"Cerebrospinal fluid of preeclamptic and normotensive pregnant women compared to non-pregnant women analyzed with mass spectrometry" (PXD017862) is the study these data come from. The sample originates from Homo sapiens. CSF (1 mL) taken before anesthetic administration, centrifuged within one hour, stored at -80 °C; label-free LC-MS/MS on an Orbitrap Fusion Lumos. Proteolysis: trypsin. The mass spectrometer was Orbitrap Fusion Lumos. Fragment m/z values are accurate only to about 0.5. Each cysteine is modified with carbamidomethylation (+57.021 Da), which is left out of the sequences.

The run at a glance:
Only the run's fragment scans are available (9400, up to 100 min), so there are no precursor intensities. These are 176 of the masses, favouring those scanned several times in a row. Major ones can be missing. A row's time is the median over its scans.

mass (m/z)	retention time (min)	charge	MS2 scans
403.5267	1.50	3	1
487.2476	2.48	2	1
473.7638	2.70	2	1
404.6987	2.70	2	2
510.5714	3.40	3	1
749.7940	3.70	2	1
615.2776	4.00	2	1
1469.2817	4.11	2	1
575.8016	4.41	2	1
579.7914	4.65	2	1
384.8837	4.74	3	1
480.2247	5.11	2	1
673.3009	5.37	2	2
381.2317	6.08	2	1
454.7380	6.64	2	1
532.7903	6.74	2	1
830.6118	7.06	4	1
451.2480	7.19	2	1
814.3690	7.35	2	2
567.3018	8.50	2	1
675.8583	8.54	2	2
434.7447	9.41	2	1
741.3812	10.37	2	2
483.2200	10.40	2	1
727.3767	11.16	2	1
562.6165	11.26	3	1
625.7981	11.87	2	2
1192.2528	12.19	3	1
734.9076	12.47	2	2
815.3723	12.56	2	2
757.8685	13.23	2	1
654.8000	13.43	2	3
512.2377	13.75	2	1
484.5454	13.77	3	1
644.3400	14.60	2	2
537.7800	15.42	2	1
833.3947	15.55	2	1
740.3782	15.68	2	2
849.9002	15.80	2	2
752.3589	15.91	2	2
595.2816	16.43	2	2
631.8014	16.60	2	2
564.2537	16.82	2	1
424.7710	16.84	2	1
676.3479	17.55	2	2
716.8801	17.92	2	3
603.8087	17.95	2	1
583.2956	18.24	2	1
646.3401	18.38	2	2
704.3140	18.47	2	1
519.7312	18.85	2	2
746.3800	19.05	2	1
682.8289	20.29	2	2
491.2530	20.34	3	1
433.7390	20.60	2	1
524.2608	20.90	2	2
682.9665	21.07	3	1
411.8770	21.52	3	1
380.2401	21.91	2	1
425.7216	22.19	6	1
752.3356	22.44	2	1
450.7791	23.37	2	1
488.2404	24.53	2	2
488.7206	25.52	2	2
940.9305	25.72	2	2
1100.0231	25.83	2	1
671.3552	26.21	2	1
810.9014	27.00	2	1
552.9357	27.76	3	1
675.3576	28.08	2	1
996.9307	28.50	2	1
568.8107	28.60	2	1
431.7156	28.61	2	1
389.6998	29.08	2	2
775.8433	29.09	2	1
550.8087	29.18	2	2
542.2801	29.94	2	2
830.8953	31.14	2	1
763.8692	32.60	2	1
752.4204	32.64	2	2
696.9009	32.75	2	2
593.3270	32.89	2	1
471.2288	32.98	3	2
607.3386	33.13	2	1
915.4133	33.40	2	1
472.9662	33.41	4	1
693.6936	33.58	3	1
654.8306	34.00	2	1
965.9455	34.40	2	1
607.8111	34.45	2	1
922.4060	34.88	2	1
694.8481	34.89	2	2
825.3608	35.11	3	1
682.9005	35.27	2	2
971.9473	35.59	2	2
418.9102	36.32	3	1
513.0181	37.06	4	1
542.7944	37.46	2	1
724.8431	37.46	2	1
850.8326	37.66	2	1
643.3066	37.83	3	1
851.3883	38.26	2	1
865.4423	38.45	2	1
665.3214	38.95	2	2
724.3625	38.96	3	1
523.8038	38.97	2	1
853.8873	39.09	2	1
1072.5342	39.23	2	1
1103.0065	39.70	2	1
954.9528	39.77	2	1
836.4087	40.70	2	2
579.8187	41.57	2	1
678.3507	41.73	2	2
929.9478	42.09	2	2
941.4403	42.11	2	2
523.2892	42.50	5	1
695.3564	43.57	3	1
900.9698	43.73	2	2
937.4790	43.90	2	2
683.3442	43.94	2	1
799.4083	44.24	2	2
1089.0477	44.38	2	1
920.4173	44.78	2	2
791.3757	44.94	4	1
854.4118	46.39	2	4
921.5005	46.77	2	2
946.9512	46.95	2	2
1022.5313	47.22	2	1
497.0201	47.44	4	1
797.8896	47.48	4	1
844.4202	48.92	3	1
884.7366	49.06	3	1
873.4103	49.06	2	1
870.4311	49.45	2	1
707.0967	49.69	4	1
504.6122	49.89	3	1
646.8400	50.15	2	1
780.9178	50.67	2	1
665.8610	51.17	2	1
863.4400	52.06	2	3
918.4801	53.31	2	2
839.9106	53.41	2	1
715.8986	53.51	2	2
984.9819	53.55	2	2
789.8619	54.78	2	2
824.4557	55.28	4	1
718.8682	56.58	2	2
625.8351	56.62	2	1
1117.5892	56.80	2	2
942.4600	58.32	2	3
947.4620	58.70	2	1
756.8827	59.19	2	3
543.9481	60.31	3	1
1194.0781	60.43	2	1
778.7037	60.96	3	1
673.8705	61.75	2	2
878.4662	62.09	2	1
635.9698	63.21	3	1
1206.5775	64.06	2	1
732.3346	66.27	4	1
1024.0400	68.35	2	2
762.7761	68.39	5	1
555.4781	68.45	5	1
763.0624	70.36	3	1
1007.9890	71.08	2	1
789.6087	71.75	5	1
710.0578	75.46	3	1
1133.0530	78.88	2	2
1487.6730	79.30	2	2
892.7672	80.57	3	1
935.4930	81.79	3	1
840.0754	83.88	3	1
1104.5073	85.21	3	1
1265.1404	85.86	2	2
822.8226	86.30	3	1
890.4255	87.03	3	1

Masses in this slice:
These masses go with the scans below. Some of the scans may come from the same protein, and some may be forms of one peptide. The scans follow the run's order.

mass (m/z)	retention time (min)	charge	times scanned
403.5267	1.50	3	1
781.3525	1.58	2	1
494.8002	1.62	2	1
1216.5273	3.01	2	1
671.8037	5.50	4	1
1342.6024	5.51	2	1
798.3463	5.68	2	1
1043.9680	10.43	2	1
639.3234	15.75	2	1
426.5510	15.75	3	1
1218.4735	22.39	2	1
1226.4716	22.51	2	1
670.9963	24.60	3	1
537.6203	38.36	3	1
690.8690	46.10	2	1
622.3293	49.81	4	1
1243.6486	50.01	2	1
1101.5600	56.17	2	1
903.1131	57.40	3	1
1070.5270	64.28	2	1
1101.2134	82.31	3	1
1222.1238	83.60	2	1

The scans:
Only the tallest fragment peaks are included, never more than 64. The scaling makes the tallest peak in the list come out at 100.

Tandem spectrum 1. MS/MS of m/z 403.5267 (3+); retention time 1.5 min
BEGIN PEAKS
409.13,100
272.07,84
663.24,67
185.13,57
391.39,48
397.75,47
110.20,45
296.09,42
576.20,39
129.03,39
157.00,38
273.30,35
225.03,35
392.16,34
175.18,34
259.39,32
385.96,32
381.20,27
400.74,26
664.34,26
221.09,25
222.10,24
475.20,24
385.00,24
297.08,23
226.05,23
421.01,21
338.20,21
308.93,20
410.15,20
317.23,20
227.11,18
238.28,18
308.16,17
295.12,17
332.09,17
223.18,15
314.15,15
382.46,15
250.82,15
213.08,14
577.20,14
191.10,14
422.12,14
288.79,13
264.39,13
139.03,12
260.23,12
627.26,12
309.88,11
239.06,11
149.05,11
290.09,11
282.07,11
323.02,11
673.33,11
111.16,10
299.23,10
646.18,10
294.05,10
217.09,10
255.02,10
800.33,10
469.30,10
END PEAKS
Fragment annotation:
110.20: H immonium
129.03: a1
157.00: y1-H2O
175.18: y1
255.02: b2-NH3
272.07: b2
288.79: y4++
317.23: b5++
332.09: y5++
338.20: y2
381.20: a3
397.75: parent-H2O+++
400.74: y6++
409.13: b3
410.15: b3 iso1
469.30: y7++
475.20: y3
576.20: y4
577.20: y4 iso1
663.24: y5
664.34: y5 iso1
800.33: y6
Shortlist: {"RDHHSTHYR": "99%"}
From: Secretogranin-1 (CHGB, P05060)

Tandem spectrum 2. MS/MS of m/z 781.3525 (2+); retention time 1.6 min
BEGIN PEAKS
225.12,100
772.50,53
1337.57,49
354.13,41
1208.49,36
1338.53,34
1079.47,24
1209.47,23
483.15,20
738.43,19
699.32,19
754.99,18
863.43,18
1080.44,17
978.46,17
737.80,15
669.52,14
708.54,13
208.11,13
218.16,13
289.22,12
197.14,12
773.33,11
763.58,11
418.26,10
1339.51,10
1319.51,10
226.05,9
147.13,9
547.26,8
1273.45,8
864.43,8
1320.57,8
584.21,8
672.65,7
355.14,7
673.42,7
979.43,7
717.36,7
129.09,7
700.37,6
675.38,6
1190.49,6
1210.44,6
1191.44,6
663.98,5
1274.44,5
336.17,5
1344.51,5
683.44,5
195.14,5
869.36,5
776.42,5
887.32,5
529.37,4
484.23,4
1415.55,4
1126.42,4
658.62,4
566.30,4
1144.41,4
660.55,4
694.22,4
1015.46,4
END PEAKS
Fragment annotation:
129.09: y1-H2O
147.13: y1
197.14: a2
218.16: y2
225.12: b2
289.22: y3
336.17: b3-H2O
354.13: b3
355.14: b3 iso1
418.26: y4
483.15: b4
484.23: b4 iso1
529.37: y5-H2O
547.26: y5
566.30: b5-H2O
584.21: b5
669.52: y12++
675.38: y6
699.32: b6
700.37: b6 iso1
708.54: b13++
737.80: y13++
772.50: parent-H2O++
776.42: y7
863.43: y8
864.43: y8 iso1
869.36: b8-H2O
887.32: b8
978.46: y9
979.43: y9 iso1
1015.46: b9
1079.47: y10
1080.44: y10 iso1
1126.42: b10-H2O
1144.41: b10
1190.49: y11-H2O
1208.49: y11
1209.47: y11 iso1
1273.45: b11
1274.44: b11 iso1
1319.51: y12-H2O
1337.57: y12
1338.53: y12 iso1
1344.51: b12
1415.55: b13
Shortlist: {"SHEETDSTKEEAAK": "99%"}
From: Secretogranin-3 (SCG3, Q8WXD2)

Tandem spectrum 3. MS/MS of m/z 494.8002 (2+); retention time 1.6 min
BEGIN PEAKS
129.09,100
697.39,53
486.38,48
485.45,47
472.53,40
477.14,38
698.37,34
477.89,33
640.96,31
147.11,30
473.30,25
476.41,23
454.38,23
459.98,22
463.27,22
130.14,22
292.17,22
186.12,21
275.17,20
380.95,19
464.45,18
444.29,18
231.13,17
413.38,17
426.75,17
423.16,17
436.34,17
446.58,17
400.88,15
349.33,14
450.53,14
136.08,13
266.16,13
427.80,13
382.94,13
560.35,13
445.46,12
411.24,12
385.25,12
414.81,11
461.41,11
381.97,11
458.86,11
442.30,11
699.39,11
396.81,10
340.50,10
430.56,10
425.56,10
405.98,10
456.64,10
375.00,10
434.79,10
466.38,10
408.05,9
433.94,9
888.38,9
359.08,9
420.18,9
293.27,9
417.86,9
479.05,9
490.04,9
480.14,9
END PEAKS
Fragment annotation:
129.09: y1-H2O
147.11: y1
275.17: y2
292.17: b2
411.24: b3-H2O
473.30: y4
485.45: parent-H2O++
560.35: y5
697.39: y6
Shortlist: {"YKHSVVKK": "99%"}
From: Complement C5 (C5, P01031)

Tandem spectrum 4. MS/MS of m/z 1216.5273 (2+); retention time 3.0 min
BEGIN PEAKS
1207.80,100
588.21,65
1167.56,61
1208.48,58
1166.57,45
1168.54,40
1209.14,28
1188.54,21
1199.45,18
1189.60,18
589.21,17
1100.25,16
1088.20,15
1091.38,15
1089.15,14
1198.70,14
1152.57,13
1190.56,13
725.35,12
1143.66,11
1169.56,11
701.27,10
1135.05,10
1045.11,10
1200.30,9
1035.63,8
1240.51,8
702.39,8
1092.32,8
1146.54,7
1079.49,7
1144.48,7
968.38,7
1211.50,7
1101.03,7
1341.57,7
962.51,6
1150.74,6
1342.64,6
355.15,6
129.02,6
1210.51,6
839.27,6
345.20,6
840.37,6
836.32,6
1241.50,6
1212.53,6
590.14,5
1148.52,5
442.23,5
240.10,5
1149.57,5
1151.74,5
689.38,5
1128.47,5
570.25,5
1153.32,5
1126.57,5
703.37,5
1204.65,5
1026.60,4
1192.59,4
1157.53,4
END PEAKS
Fragment annotation:
129.02: y1-H2O
240.10: b2-H2O
570.25: y5-H2O
588.21: y5
589.21: y5 iso1
689.38: b6
725.35: y6
839.27: y7
968.38: y8
1035.63: b19++ or y19-H2O++
1088.20: y20++
1091.38: b10
1092.32: b10 iso1
1100.25: b20++
1192.59: b11
1207.80: parent-H2O++
1208.48: parent-NH3++
1240.51: y11
1241.50: y11 iso1
1341.57: y12
1342.64: y12 iso1
Shortlist: {"EKSSQESGEETGSQENHPQESK": "99%"}
From: Secretogranin-1 (CHGB, P05060)

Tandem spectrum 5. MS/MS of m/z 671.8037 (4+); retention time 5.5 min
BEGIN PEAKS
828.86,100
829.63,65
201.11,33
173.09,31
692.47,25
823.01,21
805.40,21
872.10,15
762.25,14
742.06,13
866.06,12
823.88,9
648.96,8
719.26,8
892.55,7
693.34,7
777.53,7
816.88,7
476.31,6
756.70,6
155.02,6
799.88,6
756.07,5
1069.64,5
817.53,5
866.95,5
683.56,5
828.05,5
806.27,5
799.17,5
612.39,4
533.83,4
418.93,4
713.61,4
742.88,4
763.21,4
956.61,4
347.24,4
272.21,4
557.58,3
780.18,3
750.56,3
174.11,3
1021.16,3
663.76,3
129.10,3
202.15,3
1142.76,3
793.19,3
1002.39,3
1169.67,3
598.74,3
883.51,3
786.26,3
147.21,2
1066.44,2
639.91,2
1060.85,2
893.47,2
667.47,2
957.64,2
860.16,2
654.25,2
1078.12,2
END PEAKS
Fragment annotation:
129.10: y1-H2O
147.21: y1
173.09: a2
201.11: b2
272.21: b3
347.24: y3
612.39: y5
648.96: y11++
692.47: y12++
719.26: y19+++
742.06: y13++
762.25: y20+++
777.53: y14++
805.40: y21+++
828.05: y15++
828.86: y22+++
866.06: y23-H2O+++ or y23-NH3+++
872.10: y23+++
892.55: y16++
956.61: y17++
1021.16: y18++
1066.44: y9
1078.12: y19++
1142.76: y20++
1169.67: b21++
Shortlist: {"AEAEENEKETAVSTEDDSHHKAEK": "99%"}
From: SPARC-like protein 1 (SPARCL1, Q14515)

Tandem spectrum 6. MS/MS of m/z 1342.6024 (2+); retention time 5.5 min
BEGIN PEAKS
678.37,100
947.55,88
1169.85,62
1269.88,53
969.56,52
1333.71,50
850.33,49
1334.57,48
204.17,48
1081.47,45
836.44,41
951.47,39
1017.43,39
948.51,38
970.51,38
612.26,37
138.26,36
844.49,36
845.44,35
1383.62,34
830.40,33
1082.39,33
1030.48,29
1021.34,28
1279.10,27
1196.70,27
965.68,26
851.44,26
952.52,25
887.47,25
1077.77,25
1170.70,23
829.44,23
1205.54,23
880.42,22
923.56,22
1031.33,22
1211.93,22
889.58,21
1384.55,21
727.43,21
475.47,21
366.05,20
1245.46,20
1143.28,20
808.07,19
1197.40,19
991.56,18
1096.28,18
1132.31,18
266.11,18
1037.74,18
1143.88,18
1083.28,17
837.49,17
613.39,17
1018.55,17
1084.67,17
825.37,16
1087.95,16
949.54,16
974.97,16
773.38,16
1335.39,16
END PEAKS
Fragment annotation:
612.26: y5
613.39: y5 iso1
773.38: b7
836.44: y7
837.49: y7 iso1
951.47: y8
952.52: y8 iso1
1030.48: b9
1031.33: b9 iso1
1333.71: parent-H2O++
1383.62: y12
1384.55: y12 iso1
Shortlist: {"AEAEENEKETAVSTEDDSHHKAEK": "90%"}
From: SPARC-like protein 1 (SPARCL1, Q14515)

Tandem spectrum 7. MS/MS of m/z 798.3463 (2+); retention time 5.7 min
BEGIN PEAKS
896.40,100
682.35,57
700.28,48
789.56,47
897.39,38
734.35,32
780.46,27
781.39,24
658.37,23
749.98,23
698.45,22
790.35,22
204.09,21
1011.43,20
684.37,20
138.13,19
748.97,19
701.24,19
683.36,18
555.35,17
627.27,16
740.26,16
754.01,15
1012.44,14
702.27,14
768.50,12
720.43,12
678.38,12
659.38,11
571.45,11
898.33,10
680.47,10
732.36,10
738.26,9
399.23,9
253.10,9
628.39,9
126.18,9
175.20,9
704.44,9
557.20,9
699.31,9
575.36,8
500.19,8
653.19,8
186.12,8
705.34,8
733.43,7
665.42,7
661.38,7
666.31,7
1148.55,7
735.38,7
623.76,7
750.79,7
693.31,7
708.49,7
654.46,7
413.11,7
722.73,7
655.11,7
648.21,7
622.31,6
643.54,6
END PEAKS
Fragment annotation:
175.20: y1
399.23: y3
557.20: a5
627.27: y5
628.39: y5 iso1
682.35: b6-H2O
683.36: b6-H2O iso1
698.45: y12++
700.28: b6
701.24: b6 iso1
748.97: y13++
789.56: parent-H2O++
896.40: y8
897.39: y8 iso1
1011.43: y9
1012.44: y9 iso1
1148.55: y10
Shortlist: {"VTSCHDPGDVEHSR": "99%"}
From: Seizure protein 6 homolog (SEZ6, Q53EL9)

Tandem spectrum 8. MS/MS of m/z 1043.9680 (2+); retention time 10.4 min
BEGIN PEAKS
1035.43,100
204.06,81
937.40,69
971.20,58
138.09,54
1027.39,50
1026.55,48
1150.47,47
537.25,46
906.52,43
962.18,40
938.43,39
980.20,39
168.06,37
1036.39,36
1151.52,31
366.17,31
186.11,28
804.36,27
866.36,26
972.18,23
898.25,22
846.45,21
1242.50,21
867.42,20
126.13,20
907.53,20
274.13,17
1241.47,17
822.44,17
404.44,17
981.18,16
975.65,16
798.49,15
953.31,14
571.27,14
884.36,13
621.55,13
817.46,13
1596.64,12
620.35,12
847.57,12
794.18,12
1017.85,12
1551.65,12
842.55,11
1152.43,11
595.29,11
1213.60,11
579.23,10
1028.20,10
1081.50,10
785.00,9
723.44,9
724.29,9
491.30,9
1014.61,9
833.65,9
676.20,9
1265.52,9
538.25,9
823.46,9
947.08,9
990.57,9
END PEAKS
Fragment annotation:
404.44: y3 or b3-H2O
491.30: y4
537.25: b4
538.25: b4 iso1
620.35: y5
723.44: b5
804.36: b6-H2O
822.44: b6
823.46: b6 iso1
842.55: b14++
846.45: y7
847.57: y7 iso1
906.52: b15++
937.40: b7
938.43: b7 iso1
971.20: b16++
975.65: y16++
1035.43: parent-H2O++
1081.50: b9
1150.47: y10
1151.52: y10 iso1
1241.47: b10
1265.52: y11
1596.64: b13
Shortlist: {"HRQDWVDSGCPEESKEK": "99%"}
From: Plexin domain-containing protein 2 (PLXDC2, Q6UX71)

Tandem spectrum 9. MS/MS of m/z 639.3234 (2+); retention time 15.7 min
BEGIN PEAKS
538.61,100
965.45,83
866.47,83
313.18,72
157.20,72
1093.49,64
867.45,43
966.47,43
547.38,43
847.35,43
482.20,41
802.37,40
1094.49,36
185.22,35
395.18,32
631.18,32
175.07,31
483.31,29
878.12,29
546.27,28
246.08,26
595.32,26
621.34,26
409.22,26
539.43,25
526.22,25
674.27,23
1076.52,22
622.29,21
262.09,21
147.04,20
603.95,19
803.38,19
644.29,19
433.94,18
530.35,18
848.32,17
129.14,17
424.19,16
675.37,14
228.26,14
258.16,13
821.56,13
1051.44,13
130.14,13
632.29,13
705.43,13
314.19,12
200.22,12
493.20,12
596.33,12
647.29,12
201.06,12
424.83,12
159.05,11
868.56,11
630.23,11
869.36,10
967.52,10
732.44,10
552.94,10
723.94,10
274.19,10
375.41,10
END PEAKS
Fragment annotation:
157.20: a2 or y1-H2O
175.07: y1
185.22: b2
262.09: y2
313.18: b3
409.22: y3
546.27: y4
547.38: y8++
603.95: y9++
630.23: parent-H2O++
674.27: y5
732.44: b6
802.37: y6
803.38: y6 iso1
965.45: y7
966.47: y7 iso1
1076.52: y8-NH3
1093.49: y8
1094.49: y8 iso1
Shortlist: {"AIQYQQHFSR": "99%"}
From: UPF0764 protein C16orf89 (C16orf89, Q6UX73)

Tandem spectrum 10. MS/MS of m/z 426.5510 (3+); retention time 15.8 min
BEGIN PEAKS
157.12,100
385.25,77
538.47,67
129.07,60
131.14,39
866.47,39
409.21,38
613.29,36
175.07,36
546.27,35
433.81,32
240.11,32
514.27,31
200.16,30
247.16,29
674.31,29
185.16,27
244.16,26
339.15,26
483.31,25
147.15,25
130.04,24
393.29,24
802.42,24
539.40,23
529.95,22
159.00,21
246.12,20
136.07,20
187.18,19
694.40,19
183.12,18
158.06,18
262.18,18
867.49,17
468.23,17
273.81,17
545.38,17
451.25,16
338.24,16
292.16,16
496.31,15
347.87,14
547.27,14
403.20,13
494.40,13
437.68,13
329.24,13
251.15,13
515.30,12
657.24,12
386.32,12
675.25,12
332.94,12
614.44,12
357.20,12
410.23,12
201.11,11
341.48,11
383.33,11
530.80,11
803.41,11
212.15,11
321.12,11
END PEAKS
The same neutral mass as scan 9, at another charge and at about the same time. Recurring here: that scan's b2, y1, y2, y3, y4, y5 and y6.
Fragment annotation:
136.07: Y immonium
157.12: a2 or y1-H2O
175.07: y1
185.16: b2
244.16: y2-H2O
262.18: y2
273.81: y4++
409.21: y3
410.23: y3 iso1
483.31: y7++
546.27: y4
674.31: y5
675.25: y5 iso1
802.42: y6
803.41: y6 iso1
Shortlist: {"AIQYQQHFSR": "99%"}
From: UPF0764 protein C16orf89 (C16orf89, Q6UX73)

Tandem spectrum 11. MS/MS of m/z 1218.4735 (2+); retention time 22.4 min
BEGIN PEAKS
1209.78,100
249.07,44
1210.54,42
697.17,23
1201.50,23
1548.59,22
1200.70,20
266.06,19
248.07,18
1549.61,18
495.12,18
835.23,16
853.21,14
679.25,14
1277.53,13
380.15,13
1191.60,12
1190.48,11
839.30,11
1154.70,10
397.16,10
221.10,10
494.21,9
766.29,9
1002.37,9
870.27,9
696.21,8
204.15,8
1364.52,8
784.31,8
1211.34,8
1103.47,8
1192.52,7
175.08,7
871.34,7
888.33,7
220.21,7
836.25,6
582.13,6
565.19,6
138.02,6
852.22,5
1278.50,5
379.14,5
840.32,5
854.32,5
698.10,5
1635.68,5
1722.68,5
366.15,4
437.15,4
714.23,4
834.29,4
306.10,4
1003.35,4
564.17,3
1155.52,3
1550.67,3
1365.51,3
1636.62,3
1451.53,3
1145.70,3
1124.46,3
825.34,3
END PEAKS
Fragment annotation:
175.08: y1
248.07: b2-H2O
249.07: b2-NH3
266.06: b2
306.10: y2
379.14: b3-H2O
380.15: b3-NH3
397.16: b3
437.15: y3
494.21: b4-H2O
495.12: b4-NH3
565.19: y4
582.13: b5-NH3
679.25: y5
696.21: b6-H2O
697.17: b6-NH3
698.10: b6-NH3 iso1
714.23: b6
784.31: b7-NH3
839.30: y6
840.32: y6 iso1
870.27: b8-H2O
888.33: b8
1002.37: y7
1003.35: y7 iso1
1103.47: y8
1154.70: y20++
1190.48: y9
1209.78: parent-H2O++
1277.53: y10
1278.50: y10 iso1
1364.52: y11
1365.51: y11 iso1
1451.53: y12
1548.59: y13
1549.61: y13 iso1
1635.68: y14
1636.62: y14 iso1
1722.68: y15
Shortlist: {"QHMDSDSSPSSSSTYCNQMMR": "99%"}
From: Ribonuclease pancreatic (RNASE1, P07998)

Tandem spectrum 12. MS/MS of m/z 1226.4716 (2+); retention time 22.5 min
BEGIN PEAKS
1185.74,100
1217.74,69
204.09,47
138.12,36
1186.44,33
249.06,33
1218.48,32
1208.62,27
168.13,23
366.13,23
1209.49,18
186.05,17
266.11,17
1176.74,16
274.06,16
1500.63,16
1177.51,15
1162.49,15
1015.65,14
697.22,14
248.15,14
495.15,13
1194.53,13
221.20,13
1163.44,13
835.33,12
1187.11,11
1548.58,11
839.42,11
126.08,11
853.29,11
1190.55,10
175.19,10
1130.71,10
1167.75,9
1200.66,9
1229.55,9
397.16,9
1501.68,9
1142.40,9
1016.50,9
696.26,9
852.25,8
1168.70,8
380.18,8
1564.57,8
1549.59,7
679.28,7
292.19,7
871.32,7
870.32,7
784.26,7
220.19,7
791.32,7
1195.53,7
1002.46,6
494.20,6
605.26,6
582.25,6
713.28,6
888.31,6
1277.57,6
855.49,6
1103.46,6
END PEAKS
Against scan 11, this peptide measures about 16.00 Da heavier. The peaks in common include scan 11's b8, y1, y5, y6, y7, y8, y9 and y10. Moved by the same mass, divided by the ion's charge: scan 11's y13 to 1564.57, y20++ to 1162.49.
Fragment annotation:
175.19: y1
248.15: b2-H2O
249.06: b2-NH3
266.11: b2
380.18: b3-NH3
397.16: b3
494.20: b4-H2O
495.15: b4-NH3
582.25: b5-NH3
679.28: y5
696.26: b6-H2O
697.22: b6-NH3
784.26: b7-NH3
839.42: y6
870.32: b8-H2O
871.32: b8-NH3
888.31: b8
1002.46: y7
1103.46: y8
1162.49: y20++
1190.55: y9
1217.74: parent-H2O++
1277.57: y10
1564.57: y13
Shortlist: {"QHMDSDSSP[Oxidation]SSSSTYCNQMMR": "60%", "QHMDSDSSPSSSSTYCNQM[Oxidation]MR": "20%", "QHMDSDSSPSSSSTYCNQMM[Oxidation]R": "15%"}
From: Ribonuclease pancreatic (RNASE1, P07998)

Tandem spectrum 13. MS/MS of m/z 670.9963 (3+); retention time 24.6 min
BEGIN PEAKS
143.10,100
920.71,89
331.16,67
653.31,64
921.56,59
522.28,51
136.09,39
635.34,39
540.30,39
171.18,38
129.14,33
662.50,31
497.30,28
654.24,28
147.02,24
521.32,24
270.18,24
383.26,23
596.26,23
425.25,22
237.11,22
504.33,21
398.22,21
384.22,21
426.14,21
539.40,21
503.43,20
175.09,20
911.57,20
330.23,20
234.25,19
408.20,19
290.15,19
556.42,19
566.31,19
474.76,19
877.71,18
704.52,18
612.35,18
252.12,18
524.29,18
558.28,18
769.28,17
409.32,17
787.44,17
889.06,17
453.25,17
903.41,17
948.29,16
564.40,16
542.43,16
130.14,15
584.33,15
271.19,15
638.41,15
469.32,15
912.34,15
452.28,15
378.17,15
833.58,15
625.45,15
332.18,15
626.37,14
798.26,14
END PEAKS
Fragment annotation: -
Shortlist: unknown

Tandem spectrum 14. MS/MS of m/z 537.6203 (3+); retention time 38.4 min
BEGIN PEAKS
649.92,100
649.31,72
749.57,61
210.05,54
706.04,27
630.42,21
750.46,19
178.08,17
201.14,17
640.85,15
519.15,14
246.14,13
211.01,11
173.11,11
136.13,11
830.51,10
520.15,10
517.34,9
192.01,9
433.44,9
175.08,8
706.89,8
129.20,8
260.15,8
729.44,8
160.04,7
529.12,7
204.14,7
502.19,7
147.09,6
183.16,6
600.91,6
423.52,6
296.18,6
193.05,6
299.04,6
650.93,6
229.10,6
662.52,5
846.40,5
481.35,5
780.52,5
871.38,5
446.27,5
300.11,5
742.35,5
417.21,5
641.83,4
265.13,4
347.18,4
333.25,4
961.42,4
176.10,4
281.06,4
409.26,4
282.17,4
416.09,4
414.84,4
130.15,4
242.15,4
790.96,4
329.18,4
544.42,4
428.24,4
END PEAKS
Fragment annotation:
136.13: Y immonium
173.11: a2
175.08: y1
183.16: b2-H2O
201.14: b2
229.10: y2-NH3
246.14: y2
296.18: b3-H2O
433.44: y10+++
544.42: y8++
600.91: y9++
649.31: y10++
706.04: y11++
749.57: y12++
Shortlist: {"ISIPIRNNYMYAR": "99%"}
From: Neuronal pentraxin receptor (NPTXR, O95502)

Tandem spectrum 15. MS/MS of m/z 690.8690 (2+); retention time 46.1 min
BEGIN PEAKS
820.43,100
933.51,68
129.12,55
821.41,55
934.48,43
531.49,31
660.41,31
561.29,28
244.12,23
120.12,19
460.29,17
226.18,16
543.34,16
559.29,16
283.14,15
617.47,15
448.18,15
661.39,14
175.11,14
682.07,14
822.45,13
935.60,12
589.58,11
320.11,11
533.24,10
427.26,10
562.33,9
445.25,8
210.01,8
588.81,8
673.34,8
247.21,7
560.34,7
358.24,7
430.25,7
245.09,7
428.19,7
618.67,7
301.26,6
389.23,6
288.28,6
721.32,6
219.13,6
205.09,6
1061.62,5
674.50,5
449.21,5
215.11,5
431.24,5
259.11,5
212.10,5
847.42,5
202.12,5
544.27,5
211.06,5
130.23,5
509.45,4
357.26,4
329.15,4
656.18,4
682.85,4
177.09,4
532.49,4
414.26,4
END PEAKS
Fragment annotation:
175.11: y1
219.13: b2
288.28: y2
329.15: b3-H2O
357.26: y3-H2O
358.24: y3-NH3
414.26: y4-H2O
543.34: y5-NH3
544.27: y5-NH3 iso1
617.47: y11++
673.34: y6
682.07: parent-H2O++
Shortlist: {"M[Oxidation]AQVFDLKGSLR": "65%", "M[Oxidation]AQVDFLKGSLR": "20%", "something unlisted": "15%"}
From: 1-phosphatidylinositol 3-phosphate 5-kinase (PIKFYVE, Q9Y2I7), if the peptide is right

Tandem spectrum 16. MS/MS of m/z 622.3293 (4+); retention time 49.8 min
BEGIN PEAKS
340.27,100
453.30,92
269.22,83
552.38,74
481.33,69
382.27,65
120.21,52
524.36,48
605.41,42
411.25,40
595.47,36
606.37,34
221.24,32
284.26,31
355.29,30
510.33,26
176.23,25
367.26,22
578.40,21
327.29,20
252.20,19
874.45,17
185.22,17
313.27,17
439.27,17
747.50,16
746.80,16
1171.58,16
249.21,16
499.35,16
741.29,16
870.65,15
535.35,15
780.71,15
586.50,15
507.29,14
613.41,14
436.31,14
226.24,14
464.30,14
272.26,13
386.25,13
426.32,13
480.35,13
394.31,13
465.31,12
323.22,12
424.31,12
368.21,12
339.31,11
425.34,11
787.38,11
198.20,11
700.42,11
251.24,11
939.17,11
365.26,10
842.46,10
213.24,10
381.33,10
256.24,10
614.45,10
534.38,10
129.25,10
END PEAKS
Fragment annotation:
120.21: F immonium
221.24: a2
249.21: b2
272.26: y2
386.25: y3
394.31: y7++
481.33: y4-H2O
499.35: y4
586.50: y11++
595.47: y5-H2O
613.41: y5
700.42: y6
747.50: b6
780.71: y21+++
787.38: y7
842.46: b7-H2O
870.65: y16++
874.45: y8
939.17: y17++
1171.58: y11
Shortlist: {"FTFTLHLETPKPSISSSNLNPR": "99%"}
From: Pregnancy-specific beta-1-glycoprotein 1 (PSG1, P11464) (or a close relative)

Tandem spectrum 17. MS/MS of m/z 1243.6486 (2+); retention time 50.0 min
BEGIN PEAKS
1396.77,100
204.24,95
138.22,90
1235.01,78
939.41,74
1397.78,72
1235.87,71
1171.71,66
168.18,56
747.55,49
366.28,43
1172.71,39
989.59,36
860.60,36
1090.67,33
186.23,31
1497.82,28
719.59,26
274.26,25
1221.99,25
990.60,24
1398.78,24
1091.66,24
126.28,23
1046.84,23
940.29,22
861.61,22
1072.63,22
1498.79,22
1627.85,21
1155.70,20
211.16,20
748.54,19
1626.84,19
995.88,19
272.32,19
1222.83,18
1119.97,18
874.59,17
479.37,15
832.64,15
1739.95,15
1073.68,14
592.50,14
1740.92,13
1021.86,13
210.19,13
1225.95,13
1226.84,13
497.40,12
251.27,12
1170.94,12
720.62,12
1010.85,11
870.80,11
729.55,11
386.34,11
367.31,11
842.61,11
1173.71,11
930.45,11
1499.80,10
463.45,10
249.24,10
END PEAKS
The same neutral mass as scan 16, in a different charge state and at about the same time. The peaks in common include that scan's b2, b6, y2, y3, y8, y11, y16++ and y17++.
Fragment annotation:
249.24: b2
272.32: y2
386.34: y3
479.37: b4-H2O
497.40: b4
592.50: b5-H2O
729.55: b6-H2O
747.55: b6
748.54: b6 iso1
832.64: a7
842.61: b7-H2O
860.60: b7
861.61: b7 iso1
870.80: y16++
874.59: y8
939.41: y17++
989.59: b8
990.60: b8 iso1
995.88: y18++
1072.63: b9-H2O
1073.68: b9-H2O iso1
1090.67: b9
1091.66: b9 iso1
1119.97: y20++
1171.71: y11
1172.71: y11 iso1
1235.01: parent-H2O++
1396.77: y13
1397.78: y13 iso1
1497.82: y14
1498.79: y14 iso1
1626.84: y15
1627.85: y15 iso1
1739.95: y16
1740.92: y16 iso1
Shortlist: {"FTFTLHLETPKPSISSSNLNPR": "90%"}
From: Pregnancy-specific beta-1-glycoprotein 1 (PSG1, P11464) (or a close relative)

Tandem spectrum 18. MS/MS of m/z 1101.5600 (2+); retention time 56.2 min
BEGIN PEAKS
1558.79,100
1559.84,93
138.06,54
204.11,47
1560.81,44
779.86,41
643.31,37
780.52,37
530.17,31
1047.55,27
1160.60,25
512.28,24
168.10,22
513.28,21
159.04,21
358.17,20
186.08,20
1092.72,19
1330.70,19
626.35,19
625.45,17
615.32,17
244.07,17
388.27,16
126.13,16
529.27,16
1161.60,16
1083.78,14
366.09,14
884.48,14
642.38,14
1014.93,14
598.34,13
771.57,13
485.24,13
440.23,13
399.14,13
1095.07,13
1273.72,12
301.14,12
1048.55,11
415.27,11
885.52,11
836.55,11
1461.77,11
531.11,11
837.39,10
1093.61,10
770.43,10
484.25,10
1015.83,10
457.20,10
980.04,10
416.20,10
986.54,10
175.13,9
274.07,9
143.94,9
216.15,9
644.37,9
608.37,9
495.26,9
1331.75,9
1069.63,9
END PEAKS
Fragment annotation:
168.10: b2-H2O
175.13: y1
186.08: b2
358.17: b4
512.28: b6-H2O
530.17: b6
531.11: b6 iso1
615.32: a7
625.45: b7-H2O
626.35: b7-NH3
643.31: b7
644.37: b7 iso1
771.57: y12-H2O++ or b8
780.52: y12++
1047.55: b10
1048.55: b10 iso1
1092.72: parent-H2O++
1273.72: b12-H2O
1559.84: y12
1560.81: y12 iso1
Shortlist: {"ANGDATLKFEPFVLHVQCR": "98%"}
From: tRNA wybutosine-synthesizing protein 3 homolog (TYW3, Q6IPR3)

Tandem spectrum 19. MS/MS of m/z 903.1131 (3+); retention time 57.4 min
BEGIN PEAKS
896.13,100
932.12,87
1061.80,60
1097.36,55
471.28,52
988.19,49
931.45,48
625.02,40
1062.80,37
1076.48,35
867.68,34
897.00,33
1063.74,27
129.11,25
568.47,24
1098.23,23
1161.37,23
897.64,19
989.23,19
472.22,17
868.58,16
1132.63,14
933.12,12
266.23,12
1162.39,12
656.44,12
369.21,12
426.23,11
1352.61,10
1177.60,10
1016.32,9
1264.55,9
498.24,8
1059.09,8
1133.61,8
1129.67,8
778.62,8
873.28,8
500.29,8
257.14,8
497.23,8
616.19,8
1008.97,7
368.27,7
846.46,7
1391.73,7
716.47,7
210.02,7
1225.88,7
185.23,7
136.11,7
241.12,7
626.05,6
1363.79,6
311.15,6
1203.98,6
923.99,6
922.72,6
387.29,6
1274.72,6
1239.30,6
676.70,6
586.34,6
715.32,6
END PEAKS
Fragment annotation:
241.12: b2-H2O
369.21: b3-H2O
387.29: b3
426.23: b4-H2O
471.28: y5
472.22: y5 iso1
497.23: b5-H2O
498.24: b5-NH3
625.02: y13++
715.32: b7-H2O
846.46: b8
867.68: y17++
896.13: y18++
931.45: y19++
988.19: y20++
1061.80: y21++ or b21++
1097.36: y22++
1132.63: y23++
1161.37: y24++
1363.79: y14
Shortlist: {"EEQGAAFLAGPSWDLPAAPGRDPAAGR": "99%"}
From: Prosaposin receptor GPR37 (GPR37, O15354)

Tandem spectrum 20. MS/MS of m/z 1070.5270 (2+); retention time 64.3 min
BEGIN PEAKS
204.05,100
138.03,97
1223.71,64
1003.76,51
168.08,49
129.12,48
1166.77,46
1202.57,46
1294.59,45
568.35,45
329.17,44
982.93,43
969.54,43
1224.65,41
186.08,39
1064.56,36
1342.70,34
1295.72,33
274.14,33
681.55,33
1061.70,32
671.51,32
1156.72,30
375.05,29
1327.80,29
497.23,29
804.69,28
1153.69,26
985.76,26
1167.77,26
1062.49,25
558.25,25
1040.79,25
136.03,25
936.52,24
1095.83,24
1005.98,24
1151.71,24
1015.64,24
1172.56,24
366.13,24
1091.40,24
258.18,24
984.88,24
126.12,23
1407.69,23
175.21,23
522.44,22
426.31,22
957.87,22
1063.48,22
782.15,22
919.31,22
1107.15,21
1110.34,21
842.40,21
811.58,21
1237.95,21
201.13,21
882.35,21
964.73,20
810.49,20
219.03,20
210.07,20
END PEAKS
Fragment annotation:
175.21: y1
329.17: y3
426.31: b4-H2O
497.23: b5-H2O
558.25: a6
568.35: y6
681.55: y7
804.69: y16-H2O++
1061.70: parent-H2O++
1166.77: y11
1167.77: y11 iso1
1223.71: y12
1224.65: y12 iso1
1294.59: y13
1295.72: y13 iso1
1327.80: b13-NH3
1407.69: y14
Shortlist: {"EEQGAAFLAGPSWDLPAAPGR": "99%"}
From: Prosaposin receptor GPR37 (GPR37, O15354)

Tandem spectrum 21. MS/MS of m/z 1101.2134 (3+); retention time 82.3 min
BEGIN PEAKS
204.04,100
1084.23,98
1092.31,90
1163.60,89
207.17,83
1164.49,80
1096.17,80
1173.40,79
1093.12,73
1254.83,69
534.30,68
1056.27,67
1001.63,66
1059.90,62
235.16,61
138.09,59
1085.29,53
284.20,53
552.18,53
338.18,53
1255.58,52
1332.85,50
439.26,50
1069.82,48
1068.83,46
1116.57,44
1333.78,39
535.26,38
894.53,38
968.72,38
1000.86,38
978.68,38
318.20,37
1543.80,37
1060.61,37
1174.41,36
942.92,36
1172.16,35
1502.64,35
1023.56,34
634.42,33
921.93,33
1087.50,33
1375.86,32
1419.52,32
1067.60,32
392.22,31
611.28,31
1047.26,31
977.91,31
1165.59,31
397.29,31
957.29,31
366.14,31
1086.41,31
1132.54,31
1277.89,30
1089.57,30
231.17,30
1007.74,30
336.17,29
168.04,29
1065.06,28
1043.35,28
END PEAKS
Fragment annotation:
204.04: y2
207.17: a2
235.16: b2
336.17: b3
392.22: y4
552.18: b5
634.42: y6
894.53: y8
942.92: y17++
957.29: b8
977.91: y18++
1007.74: y9
1023.56: y27+++
1043.35: a9
1059.90: y19++
1116.57: y20++
1173.40: y21++
1254.83: y22++
1332.85: y12
1333.78: y12 iso1
1375.86: y24++
1419.52: y25++
Shortlist: {"SFTESNQYNIYAALHTEPDLLFLELSTGK": "99%"}
From: Follistatin-related protein 4 (FSTL4, Q6MZW2)

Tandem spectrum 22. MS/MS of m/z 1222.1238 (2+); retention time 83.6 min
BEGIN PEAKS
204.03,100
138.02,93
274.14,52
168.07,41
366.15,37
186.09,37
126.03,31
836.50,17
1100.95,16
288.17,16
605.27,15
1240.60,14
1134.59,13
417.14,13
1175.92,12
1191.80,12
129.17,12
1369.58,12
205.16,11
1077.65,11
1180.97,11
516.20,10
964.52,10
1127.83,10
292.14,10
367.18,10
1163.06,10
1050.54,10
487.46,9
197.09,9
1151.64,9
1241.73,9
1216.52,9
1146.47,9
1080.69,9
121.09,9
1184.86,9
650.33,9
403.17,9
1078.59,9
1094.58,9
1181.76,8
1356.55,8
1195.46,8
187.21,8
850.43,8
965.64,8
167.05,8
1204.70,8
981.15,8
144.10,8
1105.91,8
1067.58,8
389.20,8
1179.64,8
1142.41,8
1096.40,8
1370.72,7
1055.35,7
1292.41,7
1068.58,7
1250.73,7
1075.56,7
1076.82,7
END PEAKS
Fragment annotation:
129.17: y1-H2O
288.17: b3
417.14: b4-H2O
487.46: y4
605.27: b6
650.33: y5
836.50: y7
964.52: y8
1077.65: y9
1240.60: y10
1241.73: y10 iso1
1369.58: y11
1370.72: y11 iso1
Shortlist: {"ADTFLGIENLEYLQADYNLIK": "90%"}
From: SLIT and NTRK-like protein 4 (SLITRK4, Q8IW52)

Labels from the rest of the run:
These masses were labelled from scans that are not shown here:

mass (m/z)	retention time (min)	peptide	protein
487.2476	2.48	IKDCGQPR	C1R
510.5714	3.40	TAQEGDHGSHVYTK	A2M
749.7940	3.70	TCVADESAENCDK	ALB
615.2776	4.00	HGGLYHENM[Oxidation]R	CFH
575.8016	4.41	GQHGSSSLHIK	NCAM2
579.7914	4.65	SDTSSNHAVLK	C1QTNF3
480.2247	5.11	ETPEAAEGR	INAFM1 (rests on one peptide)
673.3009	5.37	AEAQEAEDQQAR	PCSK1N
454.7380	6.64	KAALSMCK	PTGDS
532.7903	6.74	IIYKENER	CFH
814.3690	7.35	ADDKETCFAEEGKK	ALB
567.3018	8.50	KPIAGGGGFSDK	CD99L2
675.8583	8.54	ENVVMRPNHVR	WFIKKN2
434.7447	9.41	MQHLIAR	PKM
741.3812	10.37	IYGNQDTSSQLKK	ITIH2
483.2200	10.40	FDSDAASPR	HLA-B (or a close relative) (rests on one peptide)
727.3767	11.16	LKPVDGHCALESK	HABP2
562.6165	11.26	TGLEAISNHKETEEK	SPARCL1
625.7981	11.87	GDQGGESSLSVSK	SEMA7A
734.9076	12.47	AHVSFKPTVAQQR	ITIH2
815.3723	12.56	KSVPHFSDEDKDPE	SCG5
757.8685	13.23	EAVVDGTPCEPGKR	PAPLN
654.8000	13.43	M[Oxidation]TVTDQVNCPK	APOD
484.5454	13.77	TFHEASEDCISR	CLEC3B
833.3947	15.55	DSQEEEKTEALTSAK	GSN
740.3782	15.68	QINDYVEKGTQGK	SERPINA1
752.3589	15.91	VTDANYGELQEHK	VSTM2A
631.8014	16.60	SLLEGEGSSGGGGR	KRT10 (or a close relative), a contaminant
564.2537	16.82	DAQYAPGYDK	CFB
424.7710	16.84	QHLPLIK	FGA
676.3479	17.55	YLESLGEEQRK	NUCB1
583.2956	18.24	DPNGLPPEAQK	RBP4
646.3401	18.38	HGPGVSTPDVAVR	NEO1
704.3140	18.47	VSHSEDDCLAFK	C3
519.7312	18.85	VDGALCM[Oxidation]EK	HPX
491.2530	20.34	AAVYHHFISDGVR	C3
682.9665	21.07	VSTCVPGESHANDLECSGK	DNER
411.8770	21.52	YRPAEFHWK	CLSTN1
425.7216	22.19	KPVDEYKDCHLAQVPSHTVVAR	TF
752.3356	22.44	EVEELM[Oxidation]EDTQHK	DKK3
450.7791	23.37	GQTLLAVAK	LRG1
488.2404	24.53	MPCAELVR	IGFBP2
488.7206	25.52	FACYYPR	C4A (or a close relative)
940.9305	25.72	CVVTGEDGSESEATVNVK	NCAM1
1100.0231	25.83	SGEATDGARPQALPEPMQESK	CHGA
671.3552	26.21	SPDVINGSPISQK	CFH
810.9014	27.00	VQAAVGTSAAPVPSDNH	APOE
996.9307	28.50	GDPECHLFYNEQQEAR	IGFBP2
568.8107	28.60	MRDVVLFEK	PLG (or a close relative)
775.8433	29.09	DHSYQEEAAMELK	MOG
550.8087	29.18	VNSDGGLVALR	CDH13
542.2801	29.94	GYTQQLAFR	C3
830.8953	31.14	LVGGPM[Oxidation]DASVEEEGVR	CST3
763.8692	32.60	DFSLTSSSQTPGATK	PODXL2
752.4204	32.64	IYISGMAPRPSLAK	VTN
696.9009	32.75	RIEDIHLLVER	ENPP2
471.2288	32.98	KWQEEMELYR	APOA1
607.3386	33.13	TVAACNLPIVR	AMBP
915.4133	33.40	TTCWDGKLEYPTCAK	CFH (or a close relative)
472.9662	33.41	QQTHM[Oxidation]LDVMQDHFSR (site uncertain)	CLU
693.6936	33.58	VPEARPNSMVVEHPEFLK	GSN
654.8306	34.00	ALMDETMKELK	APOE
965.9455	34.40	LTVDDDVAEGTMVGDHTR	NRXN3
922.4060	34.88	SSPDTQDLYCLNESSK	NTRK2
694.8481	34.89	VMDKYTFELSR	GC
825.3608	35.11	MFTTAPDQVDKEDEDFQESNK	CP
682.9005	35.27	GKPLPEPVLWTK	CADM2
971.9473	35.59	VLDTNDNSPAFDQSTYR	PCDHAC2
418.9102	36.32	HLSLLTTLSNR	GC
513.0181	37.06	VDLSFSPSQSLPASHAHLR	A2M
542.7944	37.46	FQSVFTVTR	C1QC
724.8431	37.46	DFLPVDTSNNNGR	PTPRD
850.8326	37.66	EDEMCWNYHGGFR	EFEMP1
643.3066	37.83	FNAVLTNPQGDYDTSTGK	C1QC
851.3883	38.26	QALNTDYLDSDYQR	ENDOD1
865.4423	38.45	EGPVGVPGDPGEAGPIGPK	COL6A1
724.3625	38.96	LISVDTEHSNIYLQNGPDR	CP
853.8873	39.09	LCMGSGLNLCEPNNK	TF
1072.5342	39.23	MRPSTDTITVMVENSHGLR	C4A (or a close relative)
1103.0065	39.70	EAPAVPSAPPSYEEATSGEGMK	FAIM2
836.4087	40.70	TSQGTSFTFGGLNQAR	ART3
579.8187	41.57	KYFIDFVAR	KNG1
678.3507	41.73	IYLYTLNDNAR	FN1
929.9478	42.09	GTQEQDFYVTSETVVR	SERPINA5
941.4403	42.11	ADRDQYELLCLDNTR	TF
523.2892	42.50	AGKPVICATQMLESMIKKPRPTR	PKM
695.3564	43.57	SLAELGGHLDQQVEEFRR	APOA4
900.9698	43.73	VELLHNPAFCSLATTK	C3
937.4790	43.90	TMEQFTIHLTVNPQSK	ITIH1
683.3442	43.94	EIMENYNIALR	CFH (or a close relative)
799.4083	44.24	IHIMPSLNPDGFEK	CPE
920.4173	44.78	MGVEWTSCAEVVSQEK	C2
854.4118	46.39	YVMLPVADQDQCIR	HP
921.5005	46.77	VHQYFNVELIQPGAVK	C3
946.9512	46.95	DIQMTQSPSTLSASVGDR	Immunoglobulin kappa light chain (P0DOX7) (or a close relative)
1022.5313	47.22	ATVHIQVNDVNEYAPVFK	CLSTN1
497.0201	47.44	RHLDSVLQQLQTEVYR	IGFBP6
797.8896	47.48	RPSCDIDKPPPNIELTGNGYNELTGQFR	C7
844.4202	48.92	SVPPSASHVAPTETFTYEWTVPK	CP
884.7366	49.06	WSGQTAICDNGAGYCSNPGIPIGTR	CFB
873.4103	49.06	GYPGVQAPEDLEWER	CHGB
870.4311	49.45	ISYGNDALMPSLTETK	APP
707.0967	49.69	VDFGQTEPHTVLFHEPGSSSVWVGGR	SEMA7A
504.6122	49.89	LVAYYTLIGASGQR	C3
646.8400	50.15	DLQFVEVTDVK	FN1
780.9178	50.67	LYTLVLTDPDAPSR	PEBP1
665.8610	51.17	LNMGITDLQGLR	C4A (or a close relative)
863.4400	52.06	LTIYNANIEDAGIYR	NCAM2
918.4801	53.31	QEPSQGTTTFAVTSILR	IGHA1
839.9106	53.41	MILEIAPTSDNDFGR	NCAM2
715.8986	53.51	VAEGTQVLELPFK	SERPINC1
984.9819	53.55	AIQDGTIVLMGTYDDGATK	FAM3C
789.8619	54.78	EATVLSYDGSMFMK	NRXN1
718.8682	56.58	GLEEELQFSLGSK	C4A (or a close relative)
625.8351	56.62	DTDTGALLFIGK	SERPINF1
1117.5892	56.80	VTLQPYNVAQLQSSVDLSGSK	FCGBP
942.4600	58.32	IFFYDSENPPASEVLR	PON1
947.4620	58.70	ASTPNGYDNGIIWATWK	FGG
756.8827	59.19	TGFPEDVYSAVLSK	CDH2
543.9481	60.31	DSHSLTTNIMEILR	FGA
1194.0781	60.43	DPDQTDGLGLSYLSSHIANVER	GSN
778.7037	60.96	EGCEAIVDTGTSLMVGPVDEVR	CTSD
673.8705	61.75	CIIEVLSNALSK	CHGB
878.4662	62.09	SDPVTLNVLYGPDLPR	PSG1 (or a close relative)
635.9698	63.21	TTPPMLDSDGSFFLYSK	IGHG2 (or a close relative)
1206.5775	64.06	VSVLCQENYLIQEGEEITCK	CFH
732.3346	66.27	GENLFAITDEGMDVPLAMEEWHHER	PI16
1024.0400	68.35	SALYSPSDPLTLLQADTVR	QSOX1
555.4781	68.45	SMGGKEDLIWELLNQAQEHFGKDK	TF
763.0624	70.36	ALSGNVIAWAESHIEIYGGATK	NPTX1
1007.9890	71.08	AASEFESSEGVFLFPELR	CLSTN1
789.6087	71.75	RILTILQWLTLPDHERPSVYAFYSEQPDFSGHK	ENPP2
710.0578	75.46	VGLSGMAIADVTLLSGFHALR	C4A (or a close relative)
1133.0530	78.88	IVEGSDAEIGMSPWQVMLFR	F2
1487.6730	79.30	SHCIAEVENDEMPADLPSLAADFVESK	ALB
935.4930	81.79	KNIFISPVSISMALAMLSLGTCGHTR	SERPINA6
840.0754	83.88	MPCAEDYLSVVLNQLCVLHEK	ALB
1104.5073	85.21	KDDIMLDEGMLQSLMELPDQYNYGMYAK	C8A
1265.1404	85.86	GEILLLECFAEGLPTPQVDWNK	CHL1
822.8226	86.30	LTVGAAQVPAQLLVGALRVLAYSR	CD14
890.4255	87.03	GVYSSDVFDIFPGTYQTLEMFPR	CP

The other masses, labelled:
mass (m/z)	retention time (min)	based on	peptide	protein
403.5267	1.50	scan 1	RDHHSTHYR	CHGB
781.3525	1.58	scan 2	SHEETDSTKEEAAK	SCG3
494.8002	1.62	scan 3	YKHSVVKK	C5
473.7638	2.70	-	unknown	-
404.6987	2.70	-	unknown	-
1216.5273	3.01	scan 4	EKSSQESGEETGSQENHPQESK	CHGB
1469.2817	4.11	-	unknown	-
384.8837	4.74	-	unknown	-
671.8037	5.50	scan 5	AEAEENEKETAVSTEDDSHHKAEK	SPARCL1
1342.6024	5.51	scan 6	AEAEENEKETAVSTEDDSHHKAEK	SPARCL1
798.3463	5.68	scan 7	VTSCHDPGDVEHSR	SEZ6
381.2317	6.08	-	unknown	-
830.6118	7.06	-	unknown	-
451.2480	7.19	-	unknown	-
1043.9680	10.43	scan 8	HRQDWVDSGCPEESKEK	PLXDC2
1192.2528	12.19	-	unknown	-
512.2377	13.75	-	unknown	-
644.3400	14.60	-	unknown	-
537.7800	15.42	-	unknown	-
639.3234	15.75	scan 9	AIQYQQHFSR	C16orf89
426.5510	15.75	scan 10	AIQYQQHFSR	C16orf89
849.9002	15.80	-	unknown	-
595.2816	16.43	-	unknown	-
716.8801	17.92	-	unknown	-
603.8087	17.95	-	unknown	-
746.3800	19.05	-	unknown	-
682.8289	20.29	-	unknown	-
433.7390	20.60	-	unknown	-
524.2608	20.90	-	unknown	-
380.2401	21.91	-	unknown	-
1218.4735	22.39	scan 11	QHMDSDSSPSSSSTYCNQMMR	RNASE1
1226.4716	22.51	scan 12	QHMDSDSSP[Oxidation]SSSSTYCNQMMR (site uncertain)	RNASE1
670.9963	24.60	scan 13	unknown	-
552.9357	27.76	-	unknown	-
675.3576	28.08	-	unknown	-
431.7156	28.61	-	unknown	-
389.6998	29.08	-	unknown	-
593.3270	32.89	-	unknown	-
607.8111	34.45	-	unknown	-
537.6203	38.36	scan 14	ISIPIRNNYMYAR	NPTXR
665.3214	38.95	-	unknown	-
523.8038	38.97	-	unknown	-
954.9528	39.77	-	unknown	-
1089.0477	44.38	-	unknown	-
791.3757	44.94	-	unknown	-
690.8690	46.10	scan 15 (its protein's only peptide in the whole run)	M[Oxidation]AQVFDLKGSLR (uncertain)	PIKFYVE, if the peptide is right (rests on one peptide)
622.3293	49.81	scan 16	FTFTLHLETPKPSISSSNLNPR	PSG1 (or a close relative)
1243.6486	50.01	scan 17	FTFTLHLETPKPSISSSNLNPR	PSG1 (or a close relative)
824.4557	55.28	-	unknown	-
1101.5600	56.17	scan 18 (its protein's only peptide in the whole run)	ANGDATLKFEPFVLHVQCR	TYW3 (rests on one peptide)
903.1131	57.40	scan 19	EEQGAAFLAGPSWDLPAAPGRDPAAGR	GPR37
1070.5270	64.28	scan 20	EEQGAAFLAGPSWDLPAAPGR	GPR37
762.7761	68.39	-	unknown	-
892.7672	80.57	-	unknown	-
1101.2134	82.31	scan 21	SFTESNQYNIYAALHTEPDLLFLELSTGK	FSTL4
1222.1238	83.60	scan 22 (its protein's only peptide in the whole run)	ADTFLGIENLEYLQADYNLIK	SLITRK4 (rests on one peptide)

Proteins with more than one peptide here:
- Scans 1 and 4: 2 peptides of Secretogranin-1 (CHGB, P05060). These scans cover residues 233-254 and 325-333 of its 677 residues.
- Scans 19 and 20: 2 peptides of Prosaposin receptor GPR37 (GPR37, O15354). These scans cover residues 74-100 of its 613 residues.